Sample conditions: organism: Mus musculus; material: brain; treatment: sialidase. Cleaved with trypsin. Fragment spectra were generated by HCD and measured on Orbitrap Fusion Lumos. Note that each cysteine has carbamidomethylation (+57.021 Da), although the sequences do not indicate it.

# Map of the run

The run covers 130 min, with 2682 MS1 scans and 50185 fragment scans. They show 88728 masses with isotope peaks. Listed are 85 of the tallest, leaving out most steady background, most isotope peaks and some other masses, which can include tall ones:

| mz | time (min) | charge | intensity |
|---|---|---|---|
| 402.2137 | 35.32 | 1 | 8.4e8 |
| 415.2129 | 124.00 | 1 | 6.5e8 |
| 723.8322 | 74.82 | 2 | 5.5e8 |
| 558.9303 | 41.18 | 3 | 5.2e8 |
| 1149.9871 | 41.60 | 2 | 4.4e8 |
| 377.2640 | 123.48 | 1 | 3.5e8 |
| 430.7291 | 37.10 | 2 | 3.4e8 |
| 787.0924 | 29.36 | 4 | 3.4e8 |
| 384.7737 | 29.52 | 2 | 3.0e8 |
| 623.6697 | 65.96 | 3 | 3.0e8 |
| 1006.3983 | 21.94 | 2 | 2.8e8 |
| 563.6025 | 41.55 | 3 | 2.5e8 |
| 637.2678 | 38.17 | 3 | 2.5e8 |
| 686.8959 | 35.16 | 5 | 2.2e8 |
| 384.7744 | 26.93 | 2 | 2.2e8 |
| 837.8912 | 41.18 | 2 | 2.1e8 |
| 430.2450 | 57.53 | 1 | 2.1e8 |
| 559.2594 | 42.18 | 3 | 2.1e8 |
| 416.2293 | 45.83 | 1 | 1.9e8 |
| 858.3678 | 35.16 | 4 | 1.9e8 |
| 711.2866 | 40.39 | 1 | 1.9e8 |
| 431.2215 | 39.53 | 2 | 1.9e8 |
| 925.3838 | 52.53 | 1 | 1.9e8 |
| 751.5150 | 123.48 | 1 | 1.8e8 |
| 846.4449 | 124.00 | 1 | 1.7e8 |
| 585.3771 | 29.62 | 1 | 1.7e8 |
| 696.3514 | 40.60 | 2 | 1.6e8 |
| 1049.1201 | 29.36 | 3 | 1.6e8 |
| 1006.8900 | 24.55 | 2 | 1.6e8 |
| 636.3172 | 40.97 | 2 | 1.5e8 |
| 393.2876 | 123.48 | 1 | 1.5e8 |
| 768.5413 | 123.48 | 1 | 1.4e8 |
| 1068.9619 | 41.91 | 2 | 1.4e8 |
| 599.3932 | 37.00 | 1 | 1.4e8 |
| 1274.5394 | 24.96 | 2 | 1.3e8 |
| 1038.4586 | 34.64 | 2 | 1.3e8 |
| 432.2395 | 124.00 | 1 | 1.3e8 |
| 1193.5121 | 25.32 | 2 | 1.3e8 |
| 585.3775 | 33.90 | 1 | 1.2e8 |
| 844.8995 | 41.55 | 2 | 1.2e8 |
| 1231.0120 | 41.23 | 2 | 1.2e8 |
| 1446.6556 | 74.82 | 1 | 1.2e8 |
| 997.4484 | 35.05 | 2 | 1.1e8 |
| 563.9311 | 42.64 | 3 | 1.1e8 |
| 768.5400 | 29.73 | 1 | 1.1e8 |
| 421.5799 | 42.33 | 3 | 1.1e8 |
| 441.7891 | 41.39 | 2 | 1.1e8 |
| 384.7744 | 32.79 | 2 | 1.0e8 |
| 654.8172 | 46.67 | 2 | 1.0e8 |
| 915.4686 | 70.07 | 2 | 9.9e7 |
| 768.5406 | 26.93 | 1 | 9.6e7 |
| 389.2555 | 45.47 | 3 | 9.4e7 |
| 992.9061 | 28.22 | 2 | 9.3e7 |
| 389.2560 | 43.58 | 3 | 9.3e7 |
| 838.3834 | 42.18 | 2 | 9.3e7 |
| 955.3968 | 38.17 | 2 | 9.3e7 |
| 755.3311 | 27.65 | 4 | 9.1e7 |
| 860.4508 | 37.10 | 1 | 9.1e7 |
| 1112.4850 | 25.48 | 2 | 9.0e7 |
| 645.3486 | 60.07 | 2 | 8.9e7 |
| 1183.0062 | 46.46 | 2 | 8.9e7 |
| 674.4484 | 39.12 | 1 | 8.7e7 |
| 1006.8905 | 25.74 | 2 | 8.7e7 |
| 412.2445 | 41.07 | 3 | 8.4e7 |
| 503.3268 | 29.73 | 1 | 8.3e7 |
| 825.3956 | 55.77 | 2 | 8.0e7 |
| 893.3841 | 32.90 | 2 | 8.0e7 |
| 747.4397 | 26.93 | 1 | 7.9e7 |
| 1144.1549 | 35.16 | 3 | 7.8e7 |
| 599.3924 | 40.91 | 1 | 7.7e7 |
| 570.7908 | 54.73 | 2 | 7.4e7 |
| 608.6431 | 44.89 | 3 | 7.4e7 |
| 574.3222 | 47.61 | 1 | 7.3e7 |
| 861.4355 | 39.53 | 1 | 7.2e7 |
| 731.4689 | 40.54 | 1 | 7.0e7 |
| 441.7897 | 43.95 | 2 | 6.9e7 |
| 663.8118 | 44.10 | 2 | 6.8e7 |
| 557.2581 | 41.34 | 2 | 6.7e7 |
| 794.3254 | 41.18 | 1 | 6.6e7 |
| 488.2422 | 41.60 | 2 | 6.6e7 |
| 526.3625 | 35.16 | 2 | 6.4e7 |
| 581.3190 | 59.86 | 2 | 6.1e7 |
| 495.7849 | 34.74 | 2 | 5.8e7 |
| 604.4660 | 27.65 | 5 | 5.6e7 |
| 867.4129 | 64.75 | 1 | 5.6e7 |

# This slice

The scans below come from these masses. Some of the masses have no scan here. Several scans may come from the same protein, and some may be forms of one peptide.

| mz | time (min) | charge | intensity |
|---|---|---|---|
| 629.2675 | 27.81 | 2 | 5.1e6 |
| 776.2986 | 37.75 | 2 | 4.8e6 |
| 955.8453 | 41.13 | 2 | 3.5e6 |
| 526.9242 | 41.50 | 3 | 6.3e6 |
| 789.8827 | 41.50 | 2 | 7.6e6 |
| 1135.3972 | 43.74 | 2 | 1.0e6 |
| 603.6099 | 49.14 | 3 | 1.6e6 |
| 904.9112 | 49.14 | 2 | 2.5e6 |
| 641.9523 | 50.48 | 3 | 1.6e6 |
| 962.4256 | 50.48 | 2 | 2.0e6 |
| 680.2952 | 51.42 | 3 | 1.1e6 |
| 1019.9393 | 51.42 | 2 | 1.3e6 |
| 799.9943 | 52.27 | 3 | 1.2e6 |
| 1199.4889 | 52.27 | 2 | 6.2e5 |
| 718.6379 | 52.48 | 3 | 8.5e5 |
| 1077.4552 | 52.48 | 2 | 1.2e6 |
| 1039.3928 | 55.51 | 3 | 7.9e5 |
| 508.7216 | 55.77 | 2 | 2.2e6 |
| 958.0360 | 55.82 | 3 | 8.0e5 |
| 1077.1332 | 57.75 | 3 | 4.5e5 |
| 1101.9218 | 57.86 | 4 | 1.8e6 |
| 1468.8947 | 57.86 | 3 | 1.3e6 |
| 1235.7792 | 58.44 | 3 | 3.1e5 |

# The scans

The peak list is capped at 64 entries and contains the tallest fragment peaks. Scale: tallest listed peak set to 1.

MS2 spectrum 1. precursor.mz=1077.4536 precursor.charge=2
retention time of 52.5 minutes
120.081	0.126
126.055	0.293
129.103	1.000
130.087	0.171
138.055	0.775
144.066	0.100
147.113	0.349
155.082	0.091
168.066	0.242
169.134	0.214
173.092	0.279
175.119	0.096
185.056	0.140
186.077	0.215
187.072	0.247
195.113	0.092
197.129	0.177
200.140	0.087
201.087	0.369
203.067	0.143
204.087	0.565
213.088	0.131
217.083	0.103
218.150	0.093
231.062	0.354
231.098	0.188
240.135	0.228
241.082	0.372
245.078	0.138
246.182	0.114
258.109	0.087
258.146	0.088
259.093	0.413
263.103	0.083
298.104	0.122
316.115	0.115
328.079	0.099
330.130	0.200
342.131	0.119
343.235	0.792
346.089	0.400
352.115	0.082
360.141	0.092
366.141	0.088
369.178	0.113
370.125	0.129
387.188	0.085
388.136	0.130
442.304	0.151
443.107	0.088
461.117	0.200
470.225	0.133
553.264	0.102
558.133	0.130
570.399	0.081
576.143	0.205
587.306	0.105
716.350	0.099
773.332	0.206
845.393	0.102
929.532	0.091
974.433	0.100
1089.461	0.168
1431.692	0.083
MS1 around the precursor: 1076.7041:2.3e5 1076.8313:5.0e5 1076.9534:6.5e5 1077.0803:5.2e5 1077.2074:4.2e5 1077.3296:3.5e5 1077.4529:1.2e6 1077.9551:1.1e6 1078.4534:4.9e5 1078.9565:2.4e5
Match: DDDDDFDEEETEEKVPVK
P(correct): 99%
Assigned peaks: 129.103: y1-18, 343.235: y3, 346.089: b3, 231.062: b2, 147.113: y1, 576.143: b5, 461.117: b4, 130.087: y1-17, 442.304: y4, 203.067: a2, 558.133: b5-18, 388.136: internal-EEE, 370.125: internal-EEE-18, 120.081: imm(F), 342.131: internal-EET-18, 246.182: y2, 369.178: internal-EEK-18, 328.079: b3-18, 716.350: y12(2+), 360.141: internal-EET, 929.532: y8, 443.107: b4-18, 387.188: internal-EEK, 1431.692: y12, 570.399: y5

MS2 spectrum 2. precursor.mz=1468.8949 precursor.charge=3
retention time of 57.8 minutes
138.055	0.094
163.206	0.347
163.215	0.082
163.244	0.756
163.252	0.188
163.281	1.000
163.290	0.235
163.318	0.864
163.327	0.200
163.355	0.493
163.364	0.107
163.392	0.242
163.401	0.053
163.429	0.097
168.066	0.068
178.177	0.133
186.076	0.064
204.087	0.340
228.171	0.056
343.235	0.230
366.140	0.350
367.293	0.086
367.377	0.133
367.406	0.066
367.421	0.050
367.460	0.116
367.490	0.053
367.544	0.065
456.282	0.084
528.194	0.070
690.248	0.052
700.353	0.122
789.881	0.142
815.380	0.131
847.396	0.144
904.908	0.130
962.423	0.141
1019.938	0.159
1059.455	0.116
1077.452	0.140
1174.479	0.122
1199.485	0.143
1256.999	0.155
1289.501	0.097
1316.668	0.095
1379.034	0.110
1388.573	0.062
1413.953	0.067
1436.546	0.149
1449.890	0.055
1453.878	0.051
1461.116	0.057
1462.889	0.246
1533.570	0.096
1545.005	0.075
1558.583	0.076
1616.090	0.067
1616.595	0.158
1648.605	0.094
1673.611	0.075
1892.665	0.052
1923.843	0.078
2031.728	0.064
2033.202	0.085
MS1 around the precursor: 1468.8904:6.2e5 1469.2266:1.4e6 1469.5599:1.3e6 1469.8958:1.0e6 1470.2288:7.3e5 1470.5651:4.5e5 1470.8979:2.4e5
Match: VKLDEDDEDDDEDDEDDEDDDDDDFDEEETEEKVPVK
P(correct): 99%
Assigned peaks: 1462.889: precursor-18(3+), 343.235: y3, 1019.938: y17(2+), 1616.595: y27(2+) 13C, 1256.999: y21(2+), 1436.546: y24(2+), 847.396: y14(2+), 1199.485: y20(2+), 789.881: y13(2+), 962.423: y16(2+), 1077.452: y18(2+), 815.380: b7, 904.908: y15(2+), 700.353: b6, 1174.479: b10, 1059.455: b9, 1379.034: y23(2+), 1289.501: b11, 1533.570: b13, 1316.668: y11, 1648.605: b14, 456.282: b4, 1923.843: y16, 1558.583: y26(2+), 1673.611: y28(2+), 1545.005: b26(2+), 1413.953: b24(2+), 1616.090: y27(2+), 2031.728: b34(2+), 228.171: b2, 1892.665: b16

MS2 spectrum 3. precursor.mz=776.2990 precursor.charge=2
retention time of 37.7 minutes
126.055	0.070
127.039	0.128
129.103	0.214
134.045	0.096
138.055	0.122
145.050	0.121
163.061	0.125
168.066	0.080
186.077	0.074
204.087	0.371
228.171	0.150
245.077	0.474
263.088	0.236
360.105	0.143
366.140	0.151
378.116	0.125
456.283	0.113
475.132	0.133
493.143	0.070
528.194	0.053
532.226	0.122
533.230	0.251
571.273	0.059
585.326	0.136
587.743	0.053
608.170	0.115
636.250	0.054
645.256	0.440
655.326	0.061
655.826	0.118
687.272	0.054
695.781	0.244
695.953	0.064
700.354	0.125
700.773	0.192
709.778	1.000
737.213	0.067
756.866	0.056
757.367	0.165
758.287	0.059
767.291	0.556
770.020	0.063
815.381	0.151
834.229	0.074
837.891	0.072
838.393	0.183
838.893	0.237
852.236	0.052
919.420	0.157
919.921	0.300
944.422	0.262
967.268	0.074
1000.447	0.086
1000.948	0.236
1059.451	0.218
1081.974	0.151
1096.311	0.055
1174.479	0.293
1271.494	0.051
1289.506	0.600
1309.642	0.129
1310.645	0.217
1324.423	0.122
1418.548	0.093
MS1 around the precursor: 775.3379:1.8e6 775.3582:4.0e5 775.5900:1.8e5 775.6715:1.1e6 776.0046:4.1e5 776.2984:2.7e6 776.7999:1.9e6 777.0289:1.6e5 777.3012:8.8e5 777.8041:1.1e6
Relative to scan 2, this peptide measures about 2853.08 Da lighter. The peaks in common include that scan's b2, b4, b6, b7, b9, b10 and b11.
Match: VKLDEDDEDDDED
P(correct): 99%
Assigned peaks: 709.778: b12(2+), 1289.506: b11, 767.291: precursor-18(2+), 245.077: y2-18, 645.256: b11(2+), 1174.479: b10, 944.422: b8, 263.088: y2, 1059.451: b9, 700.773: b12-18(2+), 815.381: b7, 228.171: b2, 360.105: y3-18, 585.326: b5, 475.132: y4-18, 378.116: y3, 700.354: b6, 1324.423: y11, 608.170: y5, 456.283: b4, 134.045: y1, 1418.548: b12, 834.229: y7-18, 967.268: y8, 493.143: y4, 737.213: y6, 1096.311: y9, 636.250: b11-18(2+), 587.743: b10(2+), 852.236: y7, 1271.494: b11-18

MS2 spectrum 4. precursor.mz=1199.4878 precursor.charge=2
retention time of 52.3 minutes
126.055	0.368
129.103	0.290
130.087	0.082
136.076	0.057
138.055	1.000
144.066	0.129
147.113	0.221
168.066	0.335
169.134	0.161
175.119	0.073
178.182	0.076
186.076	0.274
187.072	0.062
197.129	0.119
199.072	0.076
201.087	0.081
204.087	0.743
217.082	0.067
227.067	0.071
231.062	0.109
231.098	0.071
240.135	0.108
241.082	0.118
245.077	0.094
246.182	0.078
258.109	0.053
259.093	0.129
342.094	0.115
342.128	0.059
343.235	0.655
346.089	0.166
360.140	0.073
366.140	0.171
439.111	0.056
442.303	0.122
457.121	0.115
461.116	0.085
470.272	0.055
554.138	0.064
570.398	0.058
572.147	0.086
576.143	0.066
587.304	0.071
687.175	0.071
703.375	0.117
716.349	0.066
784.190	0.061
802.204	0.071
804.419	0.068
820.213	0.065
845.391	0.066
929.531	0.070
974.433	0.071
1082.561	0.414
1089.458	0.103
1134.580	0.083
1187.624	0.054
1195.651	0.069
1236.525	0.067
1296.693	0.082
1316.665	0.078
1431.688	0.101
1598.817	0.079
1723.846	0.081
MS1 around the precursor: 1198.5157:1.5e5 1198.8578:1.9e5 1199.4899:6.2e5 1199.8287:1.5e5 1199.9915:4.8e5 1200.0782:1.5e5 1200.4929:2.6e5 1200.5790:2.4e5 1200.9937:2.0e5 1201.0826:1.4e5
Compared with scan 1, the neutral mass is about 244.07 Da heavier. The peaks in common include scan 1's y1, y2, y3, y4, y5, y8, y12 and y12(2+). Shifted by that mass: scan 1's b5 to 820.213 (b7 here).
Match: EDDDDDDFDEEETEEKVPVK
P(correct): 99%
Assigned peaks: 343.235: y3, 129.103: y1-18, 147.113: y1, 346.089: internal-DDD, 442.303: y4, 342.094: b3-18, 457.121: b4-18, 1431.688: y12, 245.077: b2, 572.147: b5-18, 461.116: internal-DDDD, 130.087: y1-17, 246.182: y2, 1316.665: y11, 360.140: internal-EET, 802.204: b7-18, 227.067: b2-18, 687.175: b6-18, 929.531: y8, 217.082: a2, 716.349: y12(2+), 820.213: b7, 342.128: internal-EET-18, 570.398: y5, 1187.624: y10

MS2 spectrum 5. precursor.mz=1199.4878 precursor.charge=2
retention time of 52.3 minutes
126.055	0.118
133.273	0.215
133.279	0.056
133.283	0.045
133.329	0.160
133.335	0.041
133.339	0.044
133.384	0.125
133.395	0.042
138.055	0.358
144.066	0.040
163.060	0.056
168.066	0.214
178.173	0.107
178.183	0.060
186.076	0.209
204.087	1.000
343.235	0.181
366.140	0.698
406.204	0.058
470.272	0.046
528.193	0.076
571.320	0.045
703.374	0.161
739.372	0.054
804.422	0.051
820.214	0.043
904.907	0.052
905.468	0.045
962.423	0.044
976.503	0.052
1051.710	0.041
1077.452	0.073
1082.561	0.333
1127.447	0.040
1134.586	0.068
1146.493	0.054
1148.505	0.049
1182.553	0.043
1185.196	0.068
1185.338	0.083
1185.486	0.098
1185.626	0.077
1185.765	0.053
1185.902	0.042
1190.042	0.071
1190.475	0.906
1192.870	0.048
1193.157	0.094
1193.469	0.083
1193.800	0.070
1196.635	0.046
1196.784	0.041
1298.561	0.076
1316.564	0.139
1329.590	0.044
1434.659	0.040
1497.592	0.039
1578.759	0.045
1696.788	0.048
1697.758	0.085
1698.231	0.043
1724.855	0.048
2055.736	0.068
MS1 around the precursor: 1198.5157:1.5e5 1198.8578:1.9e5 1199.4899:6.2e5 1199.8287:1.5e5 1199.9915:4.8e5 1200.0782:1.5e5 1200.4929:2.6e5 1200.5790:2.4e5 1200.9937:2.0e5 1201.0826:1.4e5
Against scan 2, this peptide measures about 2006.70 Da lighter. The peaks in common include that scan's y3, y15(2+), y16(2+) and y18(2+).
Match: EDDDDDDFDEEETEEKVPVK
P(correct): 65%
Alternatives: another sequence or form [35%]
Assigned peaks: 1190.475: precursor-18(2+), 343.235: y3, 1077.452: y18(2+), 2055.736: b17, 904.907: y15(2+), 1578.759: y13, 962.423: y16(2+), 820.214: b7

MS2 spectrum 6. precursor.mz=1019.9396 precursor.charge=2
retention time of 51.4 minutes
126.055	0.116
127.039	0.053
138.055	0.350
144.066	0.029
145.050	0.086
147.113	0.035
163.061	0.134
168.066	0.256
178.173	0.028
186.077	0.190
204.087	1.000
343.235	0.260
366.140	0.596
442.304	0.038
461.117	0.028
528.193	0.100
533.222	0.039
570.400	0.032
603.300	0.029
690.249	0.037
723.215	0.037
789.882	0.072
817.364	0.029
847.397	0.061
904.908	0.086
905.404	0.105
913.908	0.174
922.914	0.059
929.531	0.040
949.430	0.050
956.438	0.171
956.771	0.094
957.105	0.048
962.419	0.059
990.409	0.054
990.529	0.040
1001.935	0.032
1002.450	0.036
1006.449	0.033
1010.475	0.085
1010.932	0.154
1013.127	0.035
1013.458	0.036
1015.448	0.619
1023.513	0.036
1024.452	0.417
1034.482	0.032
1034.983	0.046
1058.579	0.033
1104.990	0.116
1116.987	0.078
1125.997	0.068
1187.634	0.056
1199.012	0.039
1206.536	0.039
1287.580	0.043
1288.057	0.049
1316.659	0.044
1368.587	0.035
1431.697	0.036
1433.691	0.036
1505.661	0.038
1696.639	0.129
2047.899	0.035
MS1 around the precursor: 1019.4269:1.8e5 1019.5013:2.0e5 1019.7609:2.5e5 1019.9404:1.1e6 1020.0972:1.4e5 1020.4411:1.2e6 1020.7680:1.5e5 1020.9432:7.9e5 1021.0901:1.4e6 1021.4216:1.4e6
Relative to scan 1, the neutral mass is about 115.03 Da lighter. Shared peaks include that scan's b4, y1, y3, y4, y5, y8 and y12.
Match: DDDDFDEEETEEKVPVK
P(correct): 99%
Assigned peaks: 343.235: y3, 1010.932: precursor-18(2+), 1696.639: b14, 905.404: y15(2+) 13C, 904.908: y15(2+), 789.882: y13(2+), 847.397: y14(2+), 962.419: y16(2+), 1316.659: y11, 929.531: y8, 442.304: y4, 723.215: b6, 1431.697: y12, 147.113: y1, 1058.579: y9, 570.400: y5, 461.117: b4

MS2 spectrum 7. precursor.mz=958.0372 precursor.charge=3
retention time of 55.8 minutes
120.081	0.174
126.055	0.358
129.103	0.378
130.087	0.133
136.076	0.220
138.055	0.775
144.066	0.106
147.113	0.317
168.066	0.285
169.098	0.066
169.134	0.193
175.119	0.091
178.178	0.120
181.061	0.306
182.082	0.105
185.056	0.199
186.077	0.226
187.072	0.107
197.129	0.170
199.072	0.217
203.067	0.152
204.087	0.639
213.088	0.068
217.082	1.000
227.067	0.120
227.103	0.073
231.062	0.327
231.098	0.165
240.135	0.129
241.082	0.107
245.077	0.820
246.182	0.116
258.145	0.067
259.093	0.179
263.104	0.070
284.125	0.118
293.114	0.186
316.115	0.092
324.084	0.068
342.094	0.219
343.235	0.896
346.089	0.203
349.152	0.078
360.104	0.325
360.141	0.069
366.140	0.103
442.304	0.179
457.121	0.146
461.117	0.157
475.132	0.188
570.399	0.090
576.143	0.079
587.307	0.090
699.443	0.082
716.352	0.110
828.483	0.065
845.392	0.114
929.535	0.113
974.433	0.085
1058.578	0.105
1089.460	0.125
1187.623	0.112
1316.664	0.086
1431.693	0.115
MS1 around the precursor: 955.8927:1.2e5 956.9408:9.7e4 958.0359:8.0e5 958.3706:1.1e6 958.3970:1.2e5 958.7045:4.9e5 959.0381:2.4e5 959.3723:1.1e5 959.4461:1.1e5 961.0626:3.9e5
Against scan 4, this peptide measures about 474.13 Da heavier. The peaks in common include scan 4's y3, y4, y5, y8, y10, y11, y12 and y12(2+).
Match: DEDDEDDDDDDFDEEETEEKVPVK
P(correct): 99%
Assigned peaks: 217.082: a2, 343.235: y3, 245.077: b2, 129.103: y1-18, 231.062: internal-DD, 360.104: b3, 147.113: y1, 342.094: b3-18, 346.089: internal-DDD, 169.134: internal-VP-28, 475.132: b4, 259.093: internal-EE, 442.304: y4, 120.081: imm(F), 197.129: internal-VP, 231.098: internal-ET, 461.117: internal-DDDD, 203.067: internal-DD-28, 457.121: b4-18, 130.087: y1-17, 240.135: internal-EK-18, 227.067: b2-18, 246.182: y2, 1431.693: y12, 929.535: y8, 1187.623: y10, 716.352: y12(2+), 241.082: internal-EE-18, 1058.578: y9, 570.399: y5, 1316.664: y11, 699.443: y6, 263.104: internal-DF, 360.141: internal-EET, 213.088: internal-ET-18, 258.145: internal-EK, 828.483: y7

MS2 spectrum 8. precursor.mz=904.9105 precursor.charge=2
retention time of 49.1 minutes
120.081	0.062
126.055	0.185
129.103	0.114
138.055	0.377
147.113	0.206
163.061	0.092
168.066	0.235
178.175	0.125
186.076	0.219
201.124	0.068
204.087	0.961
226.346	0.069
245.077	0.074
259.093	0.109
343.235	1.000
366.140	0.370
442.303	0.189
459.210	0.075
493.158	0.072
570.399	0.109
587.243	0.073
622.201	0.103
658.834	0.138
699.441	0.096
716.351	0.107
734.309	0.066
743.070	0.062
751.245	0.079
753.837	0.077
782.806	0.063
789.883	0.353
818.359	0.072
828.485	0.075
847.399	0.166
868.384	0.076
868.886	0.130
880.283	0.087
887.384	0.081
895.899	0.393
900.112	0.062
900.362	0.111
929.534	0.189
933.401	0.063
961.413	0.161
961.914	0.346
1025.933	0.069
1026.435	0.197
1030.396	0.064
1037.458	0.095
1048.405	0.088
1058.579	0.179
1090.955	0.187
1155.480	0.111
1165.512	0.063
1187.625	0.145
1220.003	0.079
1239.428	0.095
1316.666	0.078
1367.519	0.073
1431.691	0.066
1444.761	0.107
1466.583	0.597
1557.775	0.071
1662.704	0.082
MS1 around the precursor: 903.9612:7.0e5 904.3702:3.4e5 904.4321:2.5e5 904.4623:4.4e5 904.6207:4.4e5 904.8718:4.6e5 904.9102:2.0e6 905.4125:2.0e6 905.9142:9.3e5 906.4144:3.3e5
Compared with scan 6, this peptide measures about 230.06 Da lighter. Shared peaks include that scan's y4, y5, y8, y9, y11, y12, y13(2+) and y14(2+). Moved by the same mass: that scan's b6 to 493.158 (b4 here), b14 to 1466.583 (b12 here).
Match: DDFDEEETEEKVPVK
P(correct): 99%
Assigned peaks: 343.235: y3, 1466.583: b12, 895.899: precursor-18(2+), 789.883: y13(2+), 147.113: y1, 929.534: y8, 442.303: y4, 1058.579: y9, 847.399: y14(2+), 1187.625: y10, 658.834: y11(2+), 129.103: y1-18, 259.093: internal-EE, 570.399: y5, 716.351: y12(2+), 622.201: b5, 699.441: y6, 1239.428: b10, 880.283: b7, 1662.704: b14, 751.245: b6, 1316.666: y11, 828.485: y7, 245.077: internal-DE, 1367.519: b11, 493.158: b4, 1431.691: y12, 120.081: imm(F)

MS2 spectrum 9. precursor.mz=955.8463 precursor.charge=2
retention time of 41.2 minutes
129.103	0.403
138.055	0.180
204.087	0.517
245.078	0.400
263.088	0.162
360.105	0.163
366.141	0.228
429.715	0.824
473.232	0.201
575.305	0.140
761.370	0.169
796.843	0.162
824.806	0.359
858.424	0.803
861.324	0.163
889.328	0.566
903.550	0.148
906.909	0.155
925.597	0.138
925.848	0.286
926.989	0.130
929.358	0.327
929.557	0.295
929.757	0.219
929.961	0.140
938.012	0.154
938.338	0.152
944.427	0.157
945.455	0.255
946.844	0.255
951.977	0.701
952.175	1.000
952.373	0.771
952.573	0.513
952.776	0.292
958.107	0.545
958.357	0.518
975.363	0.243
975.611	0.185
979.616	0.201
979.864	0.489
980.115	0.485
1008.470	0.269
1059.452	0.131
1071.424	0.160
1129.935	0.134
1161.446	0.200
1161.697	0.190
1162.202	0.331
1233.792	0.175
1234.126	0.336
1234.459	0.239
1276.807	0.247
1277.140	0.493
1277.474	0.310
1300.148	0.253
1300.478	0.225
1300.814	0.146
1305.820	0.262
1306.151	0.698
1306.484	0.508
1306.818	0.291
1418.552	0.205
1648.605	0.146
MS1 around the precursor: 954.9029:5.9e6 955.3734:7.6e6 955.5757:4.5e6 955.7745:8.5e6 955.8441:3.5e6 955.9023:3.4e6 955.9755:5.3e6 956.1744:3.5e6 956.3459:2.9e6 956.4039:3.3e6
Against scan 3, the neutral mass is about 359.09 Da heavier. Recurring here: that scan's b8, b9, b12 and y2. Moved by the same mass, divided by the ion's charge: that scan's b11 to 1648.605 (b14 here), b11(2+) to 824.806 (b14(2+) here), b12(2+) to 889.328 (b15(2+) here).
Match: VKLDEDDEDDDEDDED
P(correct): 85%
Alternatives: another sequence or form [15%]
Assigned peaks: 889.328: b15(2+), 245.078: y2-18, 824.806: b14(2+), 946.844: precursor-18(2+), 1418.552: b12, 360.105: y3-18, 263.088: y2, 944.427: b8, 1648.605: b14, 1059.452: b9

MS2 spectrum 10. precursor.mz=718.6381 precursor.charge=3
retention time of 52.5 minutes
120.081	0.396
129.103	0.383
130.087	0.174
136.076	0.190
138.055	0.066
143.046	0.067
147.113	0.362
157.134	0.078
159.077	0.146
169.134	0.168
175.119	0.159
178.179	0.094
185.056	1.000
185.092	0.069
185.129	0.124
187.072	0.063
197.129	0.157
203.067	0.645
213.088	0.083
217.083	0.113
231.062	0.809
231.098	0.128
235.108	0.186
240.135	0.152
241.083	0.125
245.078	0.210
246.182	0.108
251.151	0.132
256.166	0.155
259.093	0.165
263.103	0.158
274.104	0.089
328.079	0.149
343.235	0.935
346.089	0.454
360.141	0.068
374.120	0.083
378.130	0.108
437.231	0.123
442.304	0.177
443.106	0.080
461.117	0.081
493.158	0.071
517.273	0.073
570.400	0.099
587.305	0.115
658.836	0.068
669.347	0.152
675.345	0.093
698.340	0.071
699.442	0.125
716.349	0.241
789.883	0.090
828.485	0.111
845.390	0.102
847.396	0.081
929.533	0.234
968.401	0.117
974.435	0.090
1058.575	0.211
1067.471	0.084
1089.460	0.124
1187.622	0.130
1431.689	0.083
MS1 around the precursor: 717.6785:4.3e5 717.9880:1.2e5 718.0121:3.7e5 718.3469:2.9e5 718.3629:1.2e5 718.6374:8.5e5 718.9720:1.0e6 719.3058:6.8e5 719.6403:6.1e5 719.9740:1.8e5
The same neutral mass as scan 1, at another charge and at about the same time. Recurring here: that scan's y1, y2, y3, y4, y5, y8, y12 and y12(2+).
Match: DDDDDFDEEETEEKVPVK
P(correct): 99%
Assigned peaks: 343.235: y3, 231.062: b2, 203.067: a2, 346.089: b3, 120.081: imm(F), 129.103: y1-18, 147.113: y1, 716.349: y12(2+), 929.533: y8, 1058.575: y9, 245.078: internal-DE, 235.108: internal-DF-28, 442.304: y4, 130.087: y1-17, 169.134: internal-VP-28, 259.093: internal-EE, 263.103: internal-DF, 197.129: internal-VP, 328.079: b3-18, 1187.622: y10, 231.098: internal-ET, 699.442: y6, 241.083: internal-EE-18, 217.083: internal-DE-28, 828.485: y7, 246.182: y2, 378.130: internal-DDF, 570.400: y5, 789.883: y13(2+), 213.088: internal-ET-18, 374.120: internal-DEE, 1431.689: y12, 847.396: y14(2+), 461.117: b4, 443.106: b4-18, 493.158: internal-DDDF, 658.836: y11(2+), 360.141: internal-EET

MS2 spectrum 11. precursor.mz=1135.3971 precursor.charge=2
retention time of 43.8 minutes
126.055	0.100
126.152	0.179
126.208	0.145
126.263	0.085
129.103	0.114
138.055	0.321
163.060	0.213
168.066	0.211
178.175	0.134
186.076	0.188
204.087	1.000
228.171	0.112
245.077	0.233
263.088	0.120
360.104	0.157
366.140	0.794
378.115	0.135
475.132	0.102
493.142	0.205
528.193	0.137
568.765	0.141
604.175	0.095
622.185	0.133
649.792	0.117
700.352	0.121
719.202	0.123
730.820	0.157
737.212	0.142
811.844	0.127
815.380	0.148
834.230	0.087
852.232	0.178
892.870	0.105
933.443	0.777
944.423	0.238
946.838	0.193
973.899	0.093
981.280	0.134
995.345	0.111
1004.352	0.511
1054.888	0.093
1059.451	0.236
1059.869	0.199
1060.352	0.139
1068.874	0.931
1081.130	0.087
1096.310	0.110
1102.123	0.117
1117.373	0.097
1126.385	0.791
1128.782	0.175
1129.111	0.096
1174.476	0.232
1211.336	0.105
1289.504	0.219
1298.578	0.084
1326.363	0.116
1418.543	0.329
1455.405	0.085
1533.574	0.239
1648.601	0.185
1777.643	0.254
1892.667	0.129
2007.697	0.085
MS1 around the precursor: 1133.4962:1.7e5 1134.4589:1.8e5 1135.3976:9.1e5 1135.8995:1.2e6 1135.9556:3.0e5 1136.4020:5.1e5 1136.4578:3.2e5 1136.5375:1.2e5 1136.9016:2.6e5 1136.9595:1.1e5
Compared with scan 9, this peptide measures about 359.10 Da heavier. Shared peaks include that scan's b8, b9, b12, b14 and y2. Moved by the same mass, divided by the ion's charge: scan 9's b14(2+) to 1004.352 (b17(2+) here), b15(2+) to 1068.874 (b18(2+) here).
Match: VKLDEDDEDDDEDDEDDED
P(correct): 99%
Assigned peaks: 1068.874: b18(2+), 1126.385: precursor-18(2+), 1004.352: b17(2+), 1418.543: b12, 1777.643: b15, 1533.574: b13, 944.423: b8, 1059.451: b9, 245.077: y2-18, 1174.476: b10, 1289.504: b11, 493.142: y4, 1059.869: b18-18(2+), 946.838: b16(2+), 1648.601: b14, 852.232: y7, 360.104: y3-18, 815.380: b7, 737.212: y6, 1060.352: b18-17(2+), 378.115: y3, 981.280: y8, 622.185: y5, 1892.667: b16, 719.202: y6-18, 700.352: b6, 263.088: y2, 1326.363: y11, 228.171: b2, 995.345: b17-18(2+), 1096.310: y9, 1211.336: y10, 475.132: y4-18, 604.175: y5-18, 834.230: y7-18, 1455.405: y12, 2007.697: b17

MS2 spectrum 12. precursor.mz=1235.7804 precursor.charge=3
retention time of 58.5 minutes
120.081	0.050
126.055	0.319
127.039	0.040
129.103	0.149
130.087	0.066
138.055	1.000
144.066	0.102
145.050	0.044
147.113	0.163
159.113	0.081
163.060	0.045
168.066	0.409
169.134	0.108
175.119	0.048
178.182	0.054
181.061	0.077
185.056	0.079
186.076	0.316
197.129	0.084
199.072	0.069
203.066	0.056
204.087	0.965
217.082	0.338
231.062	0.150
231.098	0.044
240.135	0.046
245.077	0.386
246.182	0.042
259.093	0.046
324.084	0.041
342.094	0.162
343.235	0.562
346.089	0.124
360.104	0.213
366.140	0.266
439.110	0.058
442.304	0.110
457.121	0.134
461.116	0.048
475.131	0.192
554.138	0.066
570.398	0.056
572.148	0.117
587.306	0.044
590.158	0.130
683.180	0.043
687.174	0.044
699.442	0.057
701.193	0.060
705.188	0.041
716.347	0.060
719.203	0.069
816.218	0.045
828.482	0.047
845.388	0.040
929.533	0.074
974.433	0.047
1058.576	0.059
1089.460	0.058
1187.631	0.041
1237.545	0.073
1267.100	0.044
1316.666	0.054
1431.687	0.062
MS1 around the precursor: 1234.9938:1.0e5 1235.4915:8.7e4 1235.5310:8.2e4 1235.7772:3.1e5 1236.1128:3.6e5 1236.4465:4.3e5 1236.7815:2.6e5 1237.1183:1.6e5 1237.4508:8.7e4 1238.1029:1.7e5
Relative to scan 2, this peptide measures about 699.34 Da lighter. Recurring here: scan 2's y3 and y11. Shifted by that mass: that scan's b9 to 360.104 (b3 here), b10 to 475.131 (b4 here), b11 to 590.158 (b5 here).
Match: DEDDDEDDEDDEDDDDDDFDEEETEEKVPVK
P(correct): 99%
Assigned peaks: 343.235: y3, 245.077: b2, 217.082: a2, 360.104: b3, 475.131: b4, 147.113: y1, 342.094: b3-18, 129.103: y1-18, 457.121: b4-18, 590.158: b5, 346.089: internal-DDD, 572.148: b5-18, 442.304: y4, 929.533: y8, 719.203: b6, 130.087: y1-17, 1431.687: y12, 701.193: b6-18, 716.347: y12(2+), 1058.576: y9, 699.442: y6, 570.398: y5, 1316.666: y11, 120.081: imm(F), 461.116: internal-DDDD, 828.482: y7, 816.218: b7-18, 246.182: y2

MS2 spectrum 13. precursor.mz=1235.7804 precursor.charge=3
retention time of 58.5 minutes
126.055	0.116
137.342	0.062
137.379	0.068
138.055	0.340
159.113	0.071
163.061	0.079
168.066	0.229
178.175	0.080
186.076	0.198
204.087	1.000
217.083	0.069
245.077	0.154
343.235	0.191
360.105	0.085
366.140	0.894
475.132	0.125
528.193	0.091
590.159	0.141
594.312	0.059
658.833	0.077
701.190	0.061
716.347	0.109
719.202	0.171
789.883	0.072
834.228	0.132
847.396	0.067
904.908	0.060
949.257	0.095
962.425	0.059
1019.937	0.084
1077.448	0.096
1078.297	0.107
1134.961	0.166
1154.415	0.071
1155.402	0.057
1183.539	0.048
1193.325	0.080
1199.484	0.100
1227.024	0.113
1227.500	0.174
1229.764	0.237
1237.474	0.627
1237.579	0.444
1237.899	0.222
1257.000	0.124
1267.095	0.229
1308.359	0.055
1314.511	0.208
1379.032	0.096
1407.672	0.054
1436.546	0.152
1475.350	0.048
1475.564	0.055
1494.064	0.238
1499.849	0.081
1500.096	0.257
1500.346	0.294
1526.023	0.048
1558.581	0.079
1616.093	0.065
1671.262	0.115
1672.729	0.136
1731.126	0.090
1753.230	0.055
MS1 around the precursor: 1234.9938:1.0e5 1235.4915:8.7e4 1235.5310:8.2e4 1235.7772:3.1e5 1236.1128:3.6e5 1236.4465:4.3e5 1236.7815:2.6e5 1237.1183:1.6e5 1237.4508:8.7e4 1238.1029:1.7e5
Same precursor as scan 12 and at about the same time. Recurring here: that scan's b2, b3, b4, b5, b6, y3 and y12(2+).
Match: DEDDDEDDEDDEDDDDDDFDEEETEEKVPVK
P(correct): 99%
Assigned peaks: 1494.064: y25(2+), 1229.764: precursor-18(3+), 1314.511: y22(2+), 343.235: y3, 719.202: b6, 1134.961: y19(2+), 245.077: b2, 1436.546: y24(2+), 590.159: b5, 834.228: b7, 475.132: b4, 1257.000: y21(2+), 716.347: y12(2+), 1078.297: b9, 1199.484: y20(2+), 1077.448: y18(2+), 1379.032: y23(2+), 949.257: b8, 1731.126: y29(2+), 360.105: b3, 1019.937: y17(2+), 1193.325: b10, 1558.581: y26(2+), 658.833: y11(2+), 789.883: y13(2+), 1154.415: y29(3+), 217.083: a2, 847.396: y14(2+), 1616.093: y27(2+), 701.190: b6-18, 904.908: y15(2+), 594.312: y10(2+), 962.425: y16(2+), 1308.359: b11

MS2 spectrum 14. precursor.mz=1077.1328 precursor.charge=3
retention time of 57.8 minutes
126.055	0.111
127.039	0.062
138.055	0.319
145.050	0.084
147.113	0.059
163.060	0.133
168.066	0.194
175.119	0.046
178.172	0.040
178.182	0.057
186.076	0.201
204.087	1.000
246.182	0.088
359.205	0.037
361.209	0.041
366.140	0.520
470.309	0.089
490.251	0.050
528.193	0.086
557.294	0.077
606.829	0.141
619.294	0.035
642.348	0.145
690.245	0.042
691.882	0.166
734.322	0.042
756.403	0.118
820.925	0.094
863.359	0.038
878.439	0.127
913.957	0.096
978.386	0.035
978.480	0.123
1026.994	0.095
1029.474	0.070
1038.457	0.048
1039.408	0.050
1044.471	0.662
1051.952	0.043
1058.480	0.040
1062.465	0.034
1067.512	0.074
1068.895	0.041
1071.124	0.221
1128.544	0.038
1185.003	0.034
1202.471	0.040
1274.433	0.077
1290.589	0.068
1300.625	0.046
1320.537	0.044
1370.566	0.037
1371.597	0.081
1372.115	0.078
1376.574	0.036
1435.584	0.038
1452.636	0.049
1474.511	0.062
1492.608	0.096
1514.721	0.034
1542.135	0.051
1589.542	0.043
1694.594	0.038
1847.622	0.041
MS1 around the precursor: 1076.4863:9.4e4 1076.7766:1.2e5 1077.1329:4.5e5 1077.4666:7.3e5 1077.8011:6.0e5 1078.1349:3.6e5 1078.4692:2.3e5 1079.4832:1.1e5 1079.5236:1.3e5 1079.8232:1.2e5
Match: SGPVHISGQHLVAVEEDAES(ph)EDEDEEDVK
P(correct): 99%
Assigned peaks: 1044.471: precursor-98(3+), 1071.124: precursor-18(3+), 691.882: b14(2+), 642.348: b13(2+), 606.829: b12(2+), 878.439: b17(2+), 978.480: b19(2+), 756.403: b15(2+), 913.957: b18(2+), 1492.608: b27(2+), 820.925: b16(2+), 246.182: y2, 557.294: b11(2+), 1274.433: y10, 1474.511: y12, 147.113: y1, 1542.135: b28(2+), 490.251: y4, 1589.542: y13, 734.322: y6, 1847.622: y15, 361.209: y3, 863.359: y7, 1370.566: b25(2+), 1376.574: y24(2+), 978.386: y8, 619.294: y5

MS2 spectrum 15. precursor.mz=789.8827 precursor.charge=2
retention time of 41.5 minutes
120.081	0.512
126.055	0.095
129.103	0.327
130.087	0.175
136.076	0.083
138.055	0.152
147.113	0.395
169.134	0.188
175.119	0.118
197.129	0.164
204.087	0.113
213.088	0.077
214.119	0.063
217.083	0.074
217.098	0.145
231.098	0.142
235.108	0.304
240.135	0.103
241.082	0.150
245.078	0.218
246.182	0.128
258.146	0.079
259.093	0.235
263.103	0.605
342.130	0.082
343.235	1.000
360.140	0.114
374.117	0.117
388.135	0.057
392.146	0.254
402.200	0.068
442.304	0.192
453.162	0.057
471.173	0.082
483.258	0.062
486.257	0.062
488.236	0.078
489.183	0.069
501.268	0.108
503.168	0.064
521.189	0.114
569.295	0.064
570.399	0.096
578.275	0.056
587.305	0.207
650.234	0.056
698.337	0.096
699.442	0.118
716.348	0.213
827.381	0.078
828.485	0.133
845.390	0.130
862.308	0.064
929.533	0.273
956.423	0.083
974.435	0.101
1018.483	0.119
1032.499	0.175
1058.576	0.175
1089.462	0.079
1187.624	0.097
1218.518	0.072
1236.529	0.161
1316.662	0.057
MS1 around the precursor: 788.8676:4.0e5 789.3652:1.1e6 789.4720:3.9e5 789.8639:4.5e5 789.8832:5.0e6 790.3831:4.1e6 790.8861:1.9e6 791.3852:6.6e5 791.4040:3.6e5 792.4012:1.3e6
Against scan 8, this peptide measures about 230.06 Da lighter. The peaks in common include scan 8's y5, y6, y7, y8, y9, y10, y11 and y12(2+). Shifted by that mass: scan 8's b4 to 263.103 (b2 here), b5 to 392.146 (b3 here), b6 to 521.189 (b4 here), b7 to 650.234 (b5 here), b12 to 1236.529 (b10 here).
Match: FDEEETEEKVPVK
P(correct): 99%
Assigned peaks: 343.235: y3, 263.103: b2, 120.081: imm(F), 147.113: y1, 129.103: y1-18, 235.108: a2, 929.533: y8, 392.146: b3, 259.093: internal-EE, 245.078: internal-DE, 716.348: y12(2+), 442.304: y4, 169.134: internal-VP-28, 130.087: y1-17, 1058.576: y9, 197.129: internal-VP, 1236.529: b10, 241.082: internal-EE-18, 231.098: internal-ET, 828.485: y7, 246.182: y2, 699.442: y6, 374.117: internal-DEE, 521.189: b4, 360.140: internal-EET, 240.135: internal-EK-18, 1187.624: y10, 570.399: y5, 342.130: internal-EET-18, 258.146: internal-EK, 488.236: internal-TEEK, 213.088: internal-ET-18, 217.083: internal-DE-28, 1218.518: b10-18, 489.183: internal-EEET, 862.308: b7-18, 486.257: internal-EEKV, 388.135: internal-EEE, 1316.662: y11, 650.234: b5

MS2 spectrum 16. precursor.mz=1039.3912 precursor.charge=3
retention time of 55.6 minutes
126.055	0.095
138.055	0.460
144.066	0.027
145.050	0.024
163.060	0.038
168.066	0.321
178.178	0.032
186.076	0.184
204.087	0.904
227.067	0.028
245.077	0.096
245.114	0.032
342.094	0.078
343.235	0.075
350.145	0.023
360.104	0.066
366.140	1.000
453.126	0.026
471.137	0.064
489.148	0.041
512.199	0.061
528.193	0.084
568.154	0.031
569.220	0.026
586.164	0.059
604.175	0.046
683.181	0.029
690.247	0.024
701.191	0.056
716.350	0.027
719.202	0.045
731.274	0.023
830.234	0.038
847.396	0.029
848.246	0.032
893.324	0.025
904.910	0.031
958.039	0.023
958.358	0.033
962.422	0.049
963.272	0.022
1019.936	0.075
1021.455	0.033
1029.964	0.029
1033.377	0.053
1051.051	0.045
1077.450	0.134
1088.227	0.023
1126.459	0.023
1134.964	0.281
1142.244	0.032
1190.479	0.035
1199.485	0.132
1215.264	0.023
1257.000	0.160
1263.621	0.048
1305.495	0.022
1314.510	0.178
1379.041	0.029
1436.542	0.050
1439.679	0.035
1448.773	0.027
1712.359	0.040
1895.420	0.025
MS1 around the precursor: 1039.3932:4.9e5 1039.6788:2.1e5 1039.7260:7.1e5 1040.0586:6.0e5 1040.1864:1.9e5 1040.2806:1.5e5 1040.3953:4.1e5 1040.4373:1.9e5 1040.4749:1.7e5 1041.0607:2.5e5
Against scan 7, this peptide measures about 244.06 Da heavier. Shared peaks include scan 7's y3 and y12(2+). Shifted by that mass: that scan's b2 to 489.148 (b4 here), b3 to 604.175 (b5 here), b4 to 719.202 (b6 here).
Match: EDDEDDEDDDDDDFDEEETEEKVPVK
P(correct): 99%
Assigned peaks: 1134.964: y19(2+), 1314.510: y22(2+), 1257.000: y21(2+), 1077.450: y18(2+), 1199.485: y20(2+), 245.077: b2, 342.094: b3-18, 343.235: y3, 1019.936: y17(2+), 360.104: b3, 471.137: b4-18, 586.164: b5-18, 701.191: b6-18, 1436.542: y24(2+), 962.422: y16(2+), 604.175: b5, 719.202: b6, 489.148: b4, 830.234: b7-18, 1190.479: y20-18(2+), 848.246: b7, 904.910: y15(2+), 847.396: y14(2+), 1379.041: y23(2+), 227.067: b2-18, 716.350: y12(2+), 958.039: y24(3+), 1126.459: y19-17(2+), 963.272: b8, 1305.495: y22-18(2+)

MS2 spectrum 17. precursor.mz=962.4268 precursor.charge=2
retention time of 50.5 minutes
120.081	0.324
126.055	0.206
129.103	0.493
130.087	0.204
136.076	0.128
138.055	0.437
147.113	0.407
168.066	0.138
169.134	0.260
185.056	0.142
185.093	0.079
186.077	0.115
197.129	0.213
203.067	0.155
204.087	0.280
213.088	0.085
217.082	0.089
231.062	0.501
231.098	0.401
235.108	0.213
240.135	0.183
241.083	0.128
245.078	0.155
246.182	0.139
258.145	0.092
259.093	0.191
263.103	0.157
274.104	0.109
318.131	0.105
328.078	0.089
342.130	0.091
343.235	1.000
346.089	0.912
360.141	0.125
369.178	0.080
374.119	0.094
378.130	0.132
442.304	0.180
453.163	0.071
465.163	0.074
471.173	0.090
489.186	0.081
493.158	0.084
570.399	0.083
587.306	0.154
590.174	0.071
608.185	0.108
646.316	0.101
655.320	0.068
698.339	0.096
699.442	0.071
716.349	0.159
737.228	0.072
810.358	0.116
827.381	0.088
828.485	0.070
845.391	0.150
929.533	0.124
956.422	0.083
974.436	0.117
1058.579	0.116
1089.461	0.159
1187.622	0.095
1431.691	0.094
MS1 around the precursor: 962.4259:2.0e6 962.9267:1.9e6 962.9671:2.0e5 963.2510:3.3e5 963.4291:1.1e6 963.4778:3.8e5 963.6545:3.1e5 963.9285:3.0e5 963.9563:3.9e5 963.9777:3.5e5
Compared with scan 6, this peptide measures about 115.03 Da lighter. Shared peaks include that scan's y1, y3, y4, y5, y8, y9 and y12. Shifted by that mass: scan 6's b4 to 346.089 (b3 here), b6 to 608.185 (b5 here).
Match: DDDFDEEETEEKVPVK
P(correct): 99%
Assigned peaks: 343.235: y3, 346.089: b3, 231.062: b2, 129.103: y1-18, 147.113: y1, 231.098: internal-ET, 120.081: imm(F), 169.134: internal-VP-28, 197.129: internal-VP, 235.108: internal-DF-28, 130.087: y1-17, 259.093: internal-EE, 240.135: internal-EK-18, 442.304: y4, 716.349: y12(2+), 263.103: internal-DF, 203.067: a2, 245.078: internal-DE, 246.182: y2, 378.130: internal-DDF, 241.083: internal-EE-18, 360.141: internal-EET, 929.533: y8, 1058.579: y9, 608.185: b5, 1187.622: y10, 1431.691: y12, 374.119: internal-DEE, 258.145: internal-EK, 342.130: internal-EET-18, 217.082: internal-DE-28, 328.078: b3-18, 213.088: internal-ET-18, 493.158: b4, 570.399: y5, 489.186: internal-EEET, 465.163: a4, 737.228: b6, 699.442: y6, 590.174: b5-18, 828.485: y7

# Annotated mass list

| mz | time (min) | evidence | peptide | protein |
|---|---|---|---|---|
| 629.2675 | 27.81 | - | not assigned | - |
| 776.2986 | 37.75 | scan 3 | VKLDEDDEDDDED | Npm1 |
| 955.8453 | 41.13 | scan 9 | VKLDEDDEDDDEDDED | Npm1 |
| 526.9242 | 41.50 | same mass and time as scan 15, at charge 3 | FDEEETEEKVPVK | Npm1 |
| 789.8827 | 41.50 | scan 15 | FDEEETEEKVPVK | Npm1 |
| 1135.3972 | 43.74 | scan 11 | VKLDEDDEDDDEDDEDDED | Npm1 |
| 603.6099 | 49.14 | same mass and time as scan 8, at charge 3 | DDFDEEETEEKVPVK | Npm1 |
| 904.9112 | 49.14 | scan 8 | DDFDEEETEEKVPVK | Npm1 |
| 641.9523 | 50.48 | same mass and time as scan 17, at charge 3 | DDDFDEEETEEKVPVK | Npm1 |
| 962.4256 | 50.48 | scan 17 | DDDFDEEETEEKVPVK | Npm1 |
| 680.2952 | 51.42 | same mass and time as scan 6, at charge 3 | DDDDFDEEETEEKVPVK | Npm1 |
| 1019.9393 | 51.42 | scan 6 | DDDDFDEEETEEKVPVK | Npm1 |
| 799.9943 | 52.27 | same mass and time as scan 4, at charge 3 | EDDDDDDFDEEETEEKVPVK | Npm1 |
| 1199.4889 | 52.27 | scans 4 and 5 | EDDDDDDFDEEETEEKVPVK | Npm1 |
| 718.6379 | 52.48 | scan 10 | DDDDDFDEEETEEKVPVK | Npm1 |
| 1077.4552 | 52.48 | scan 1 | DDDDDFDEEETEEKVPVK | Npm1 |
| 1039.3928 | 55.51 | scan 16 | EDDEDDEDDDDDDFDEEETEEKVPVK | Npm1 |
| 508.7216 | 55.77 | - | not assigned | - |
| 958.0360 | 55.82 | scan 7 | DEDDEDDDDDDFDEEETEEKVPVK | Npm1 |
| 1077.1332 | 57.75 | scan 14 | SGPVHISGQHLVAVEEDAES(ph)EDEDEEDVK | Npm1 |
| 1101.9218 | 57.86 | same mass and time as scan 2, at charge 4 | VKLDEDDEDDDEDDEDDEDDDDDDFDEEETEEKVPVK | Npm1 |
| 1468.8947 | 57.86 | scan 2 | VKLDEDDEDDDEDDEDDEDDDDDDFDEEETEEKVPVK | Npm1 |
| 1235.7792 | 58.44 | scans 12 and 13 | DEDDDEDDEDDEDDDDDDFDEEETEEKVPVK | Npm1 |

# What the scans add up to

- Scans 1, 2, 3, 4, 6, 7, 8, 9, 10, 11, 12, 13, 14, 15, 16 and 17: 14 peptides of Nucleophosmin (Npm1, Q61937). These scans cover residues 106-134 and 156-192 of its 292 residues. Scan 5 may belong here too.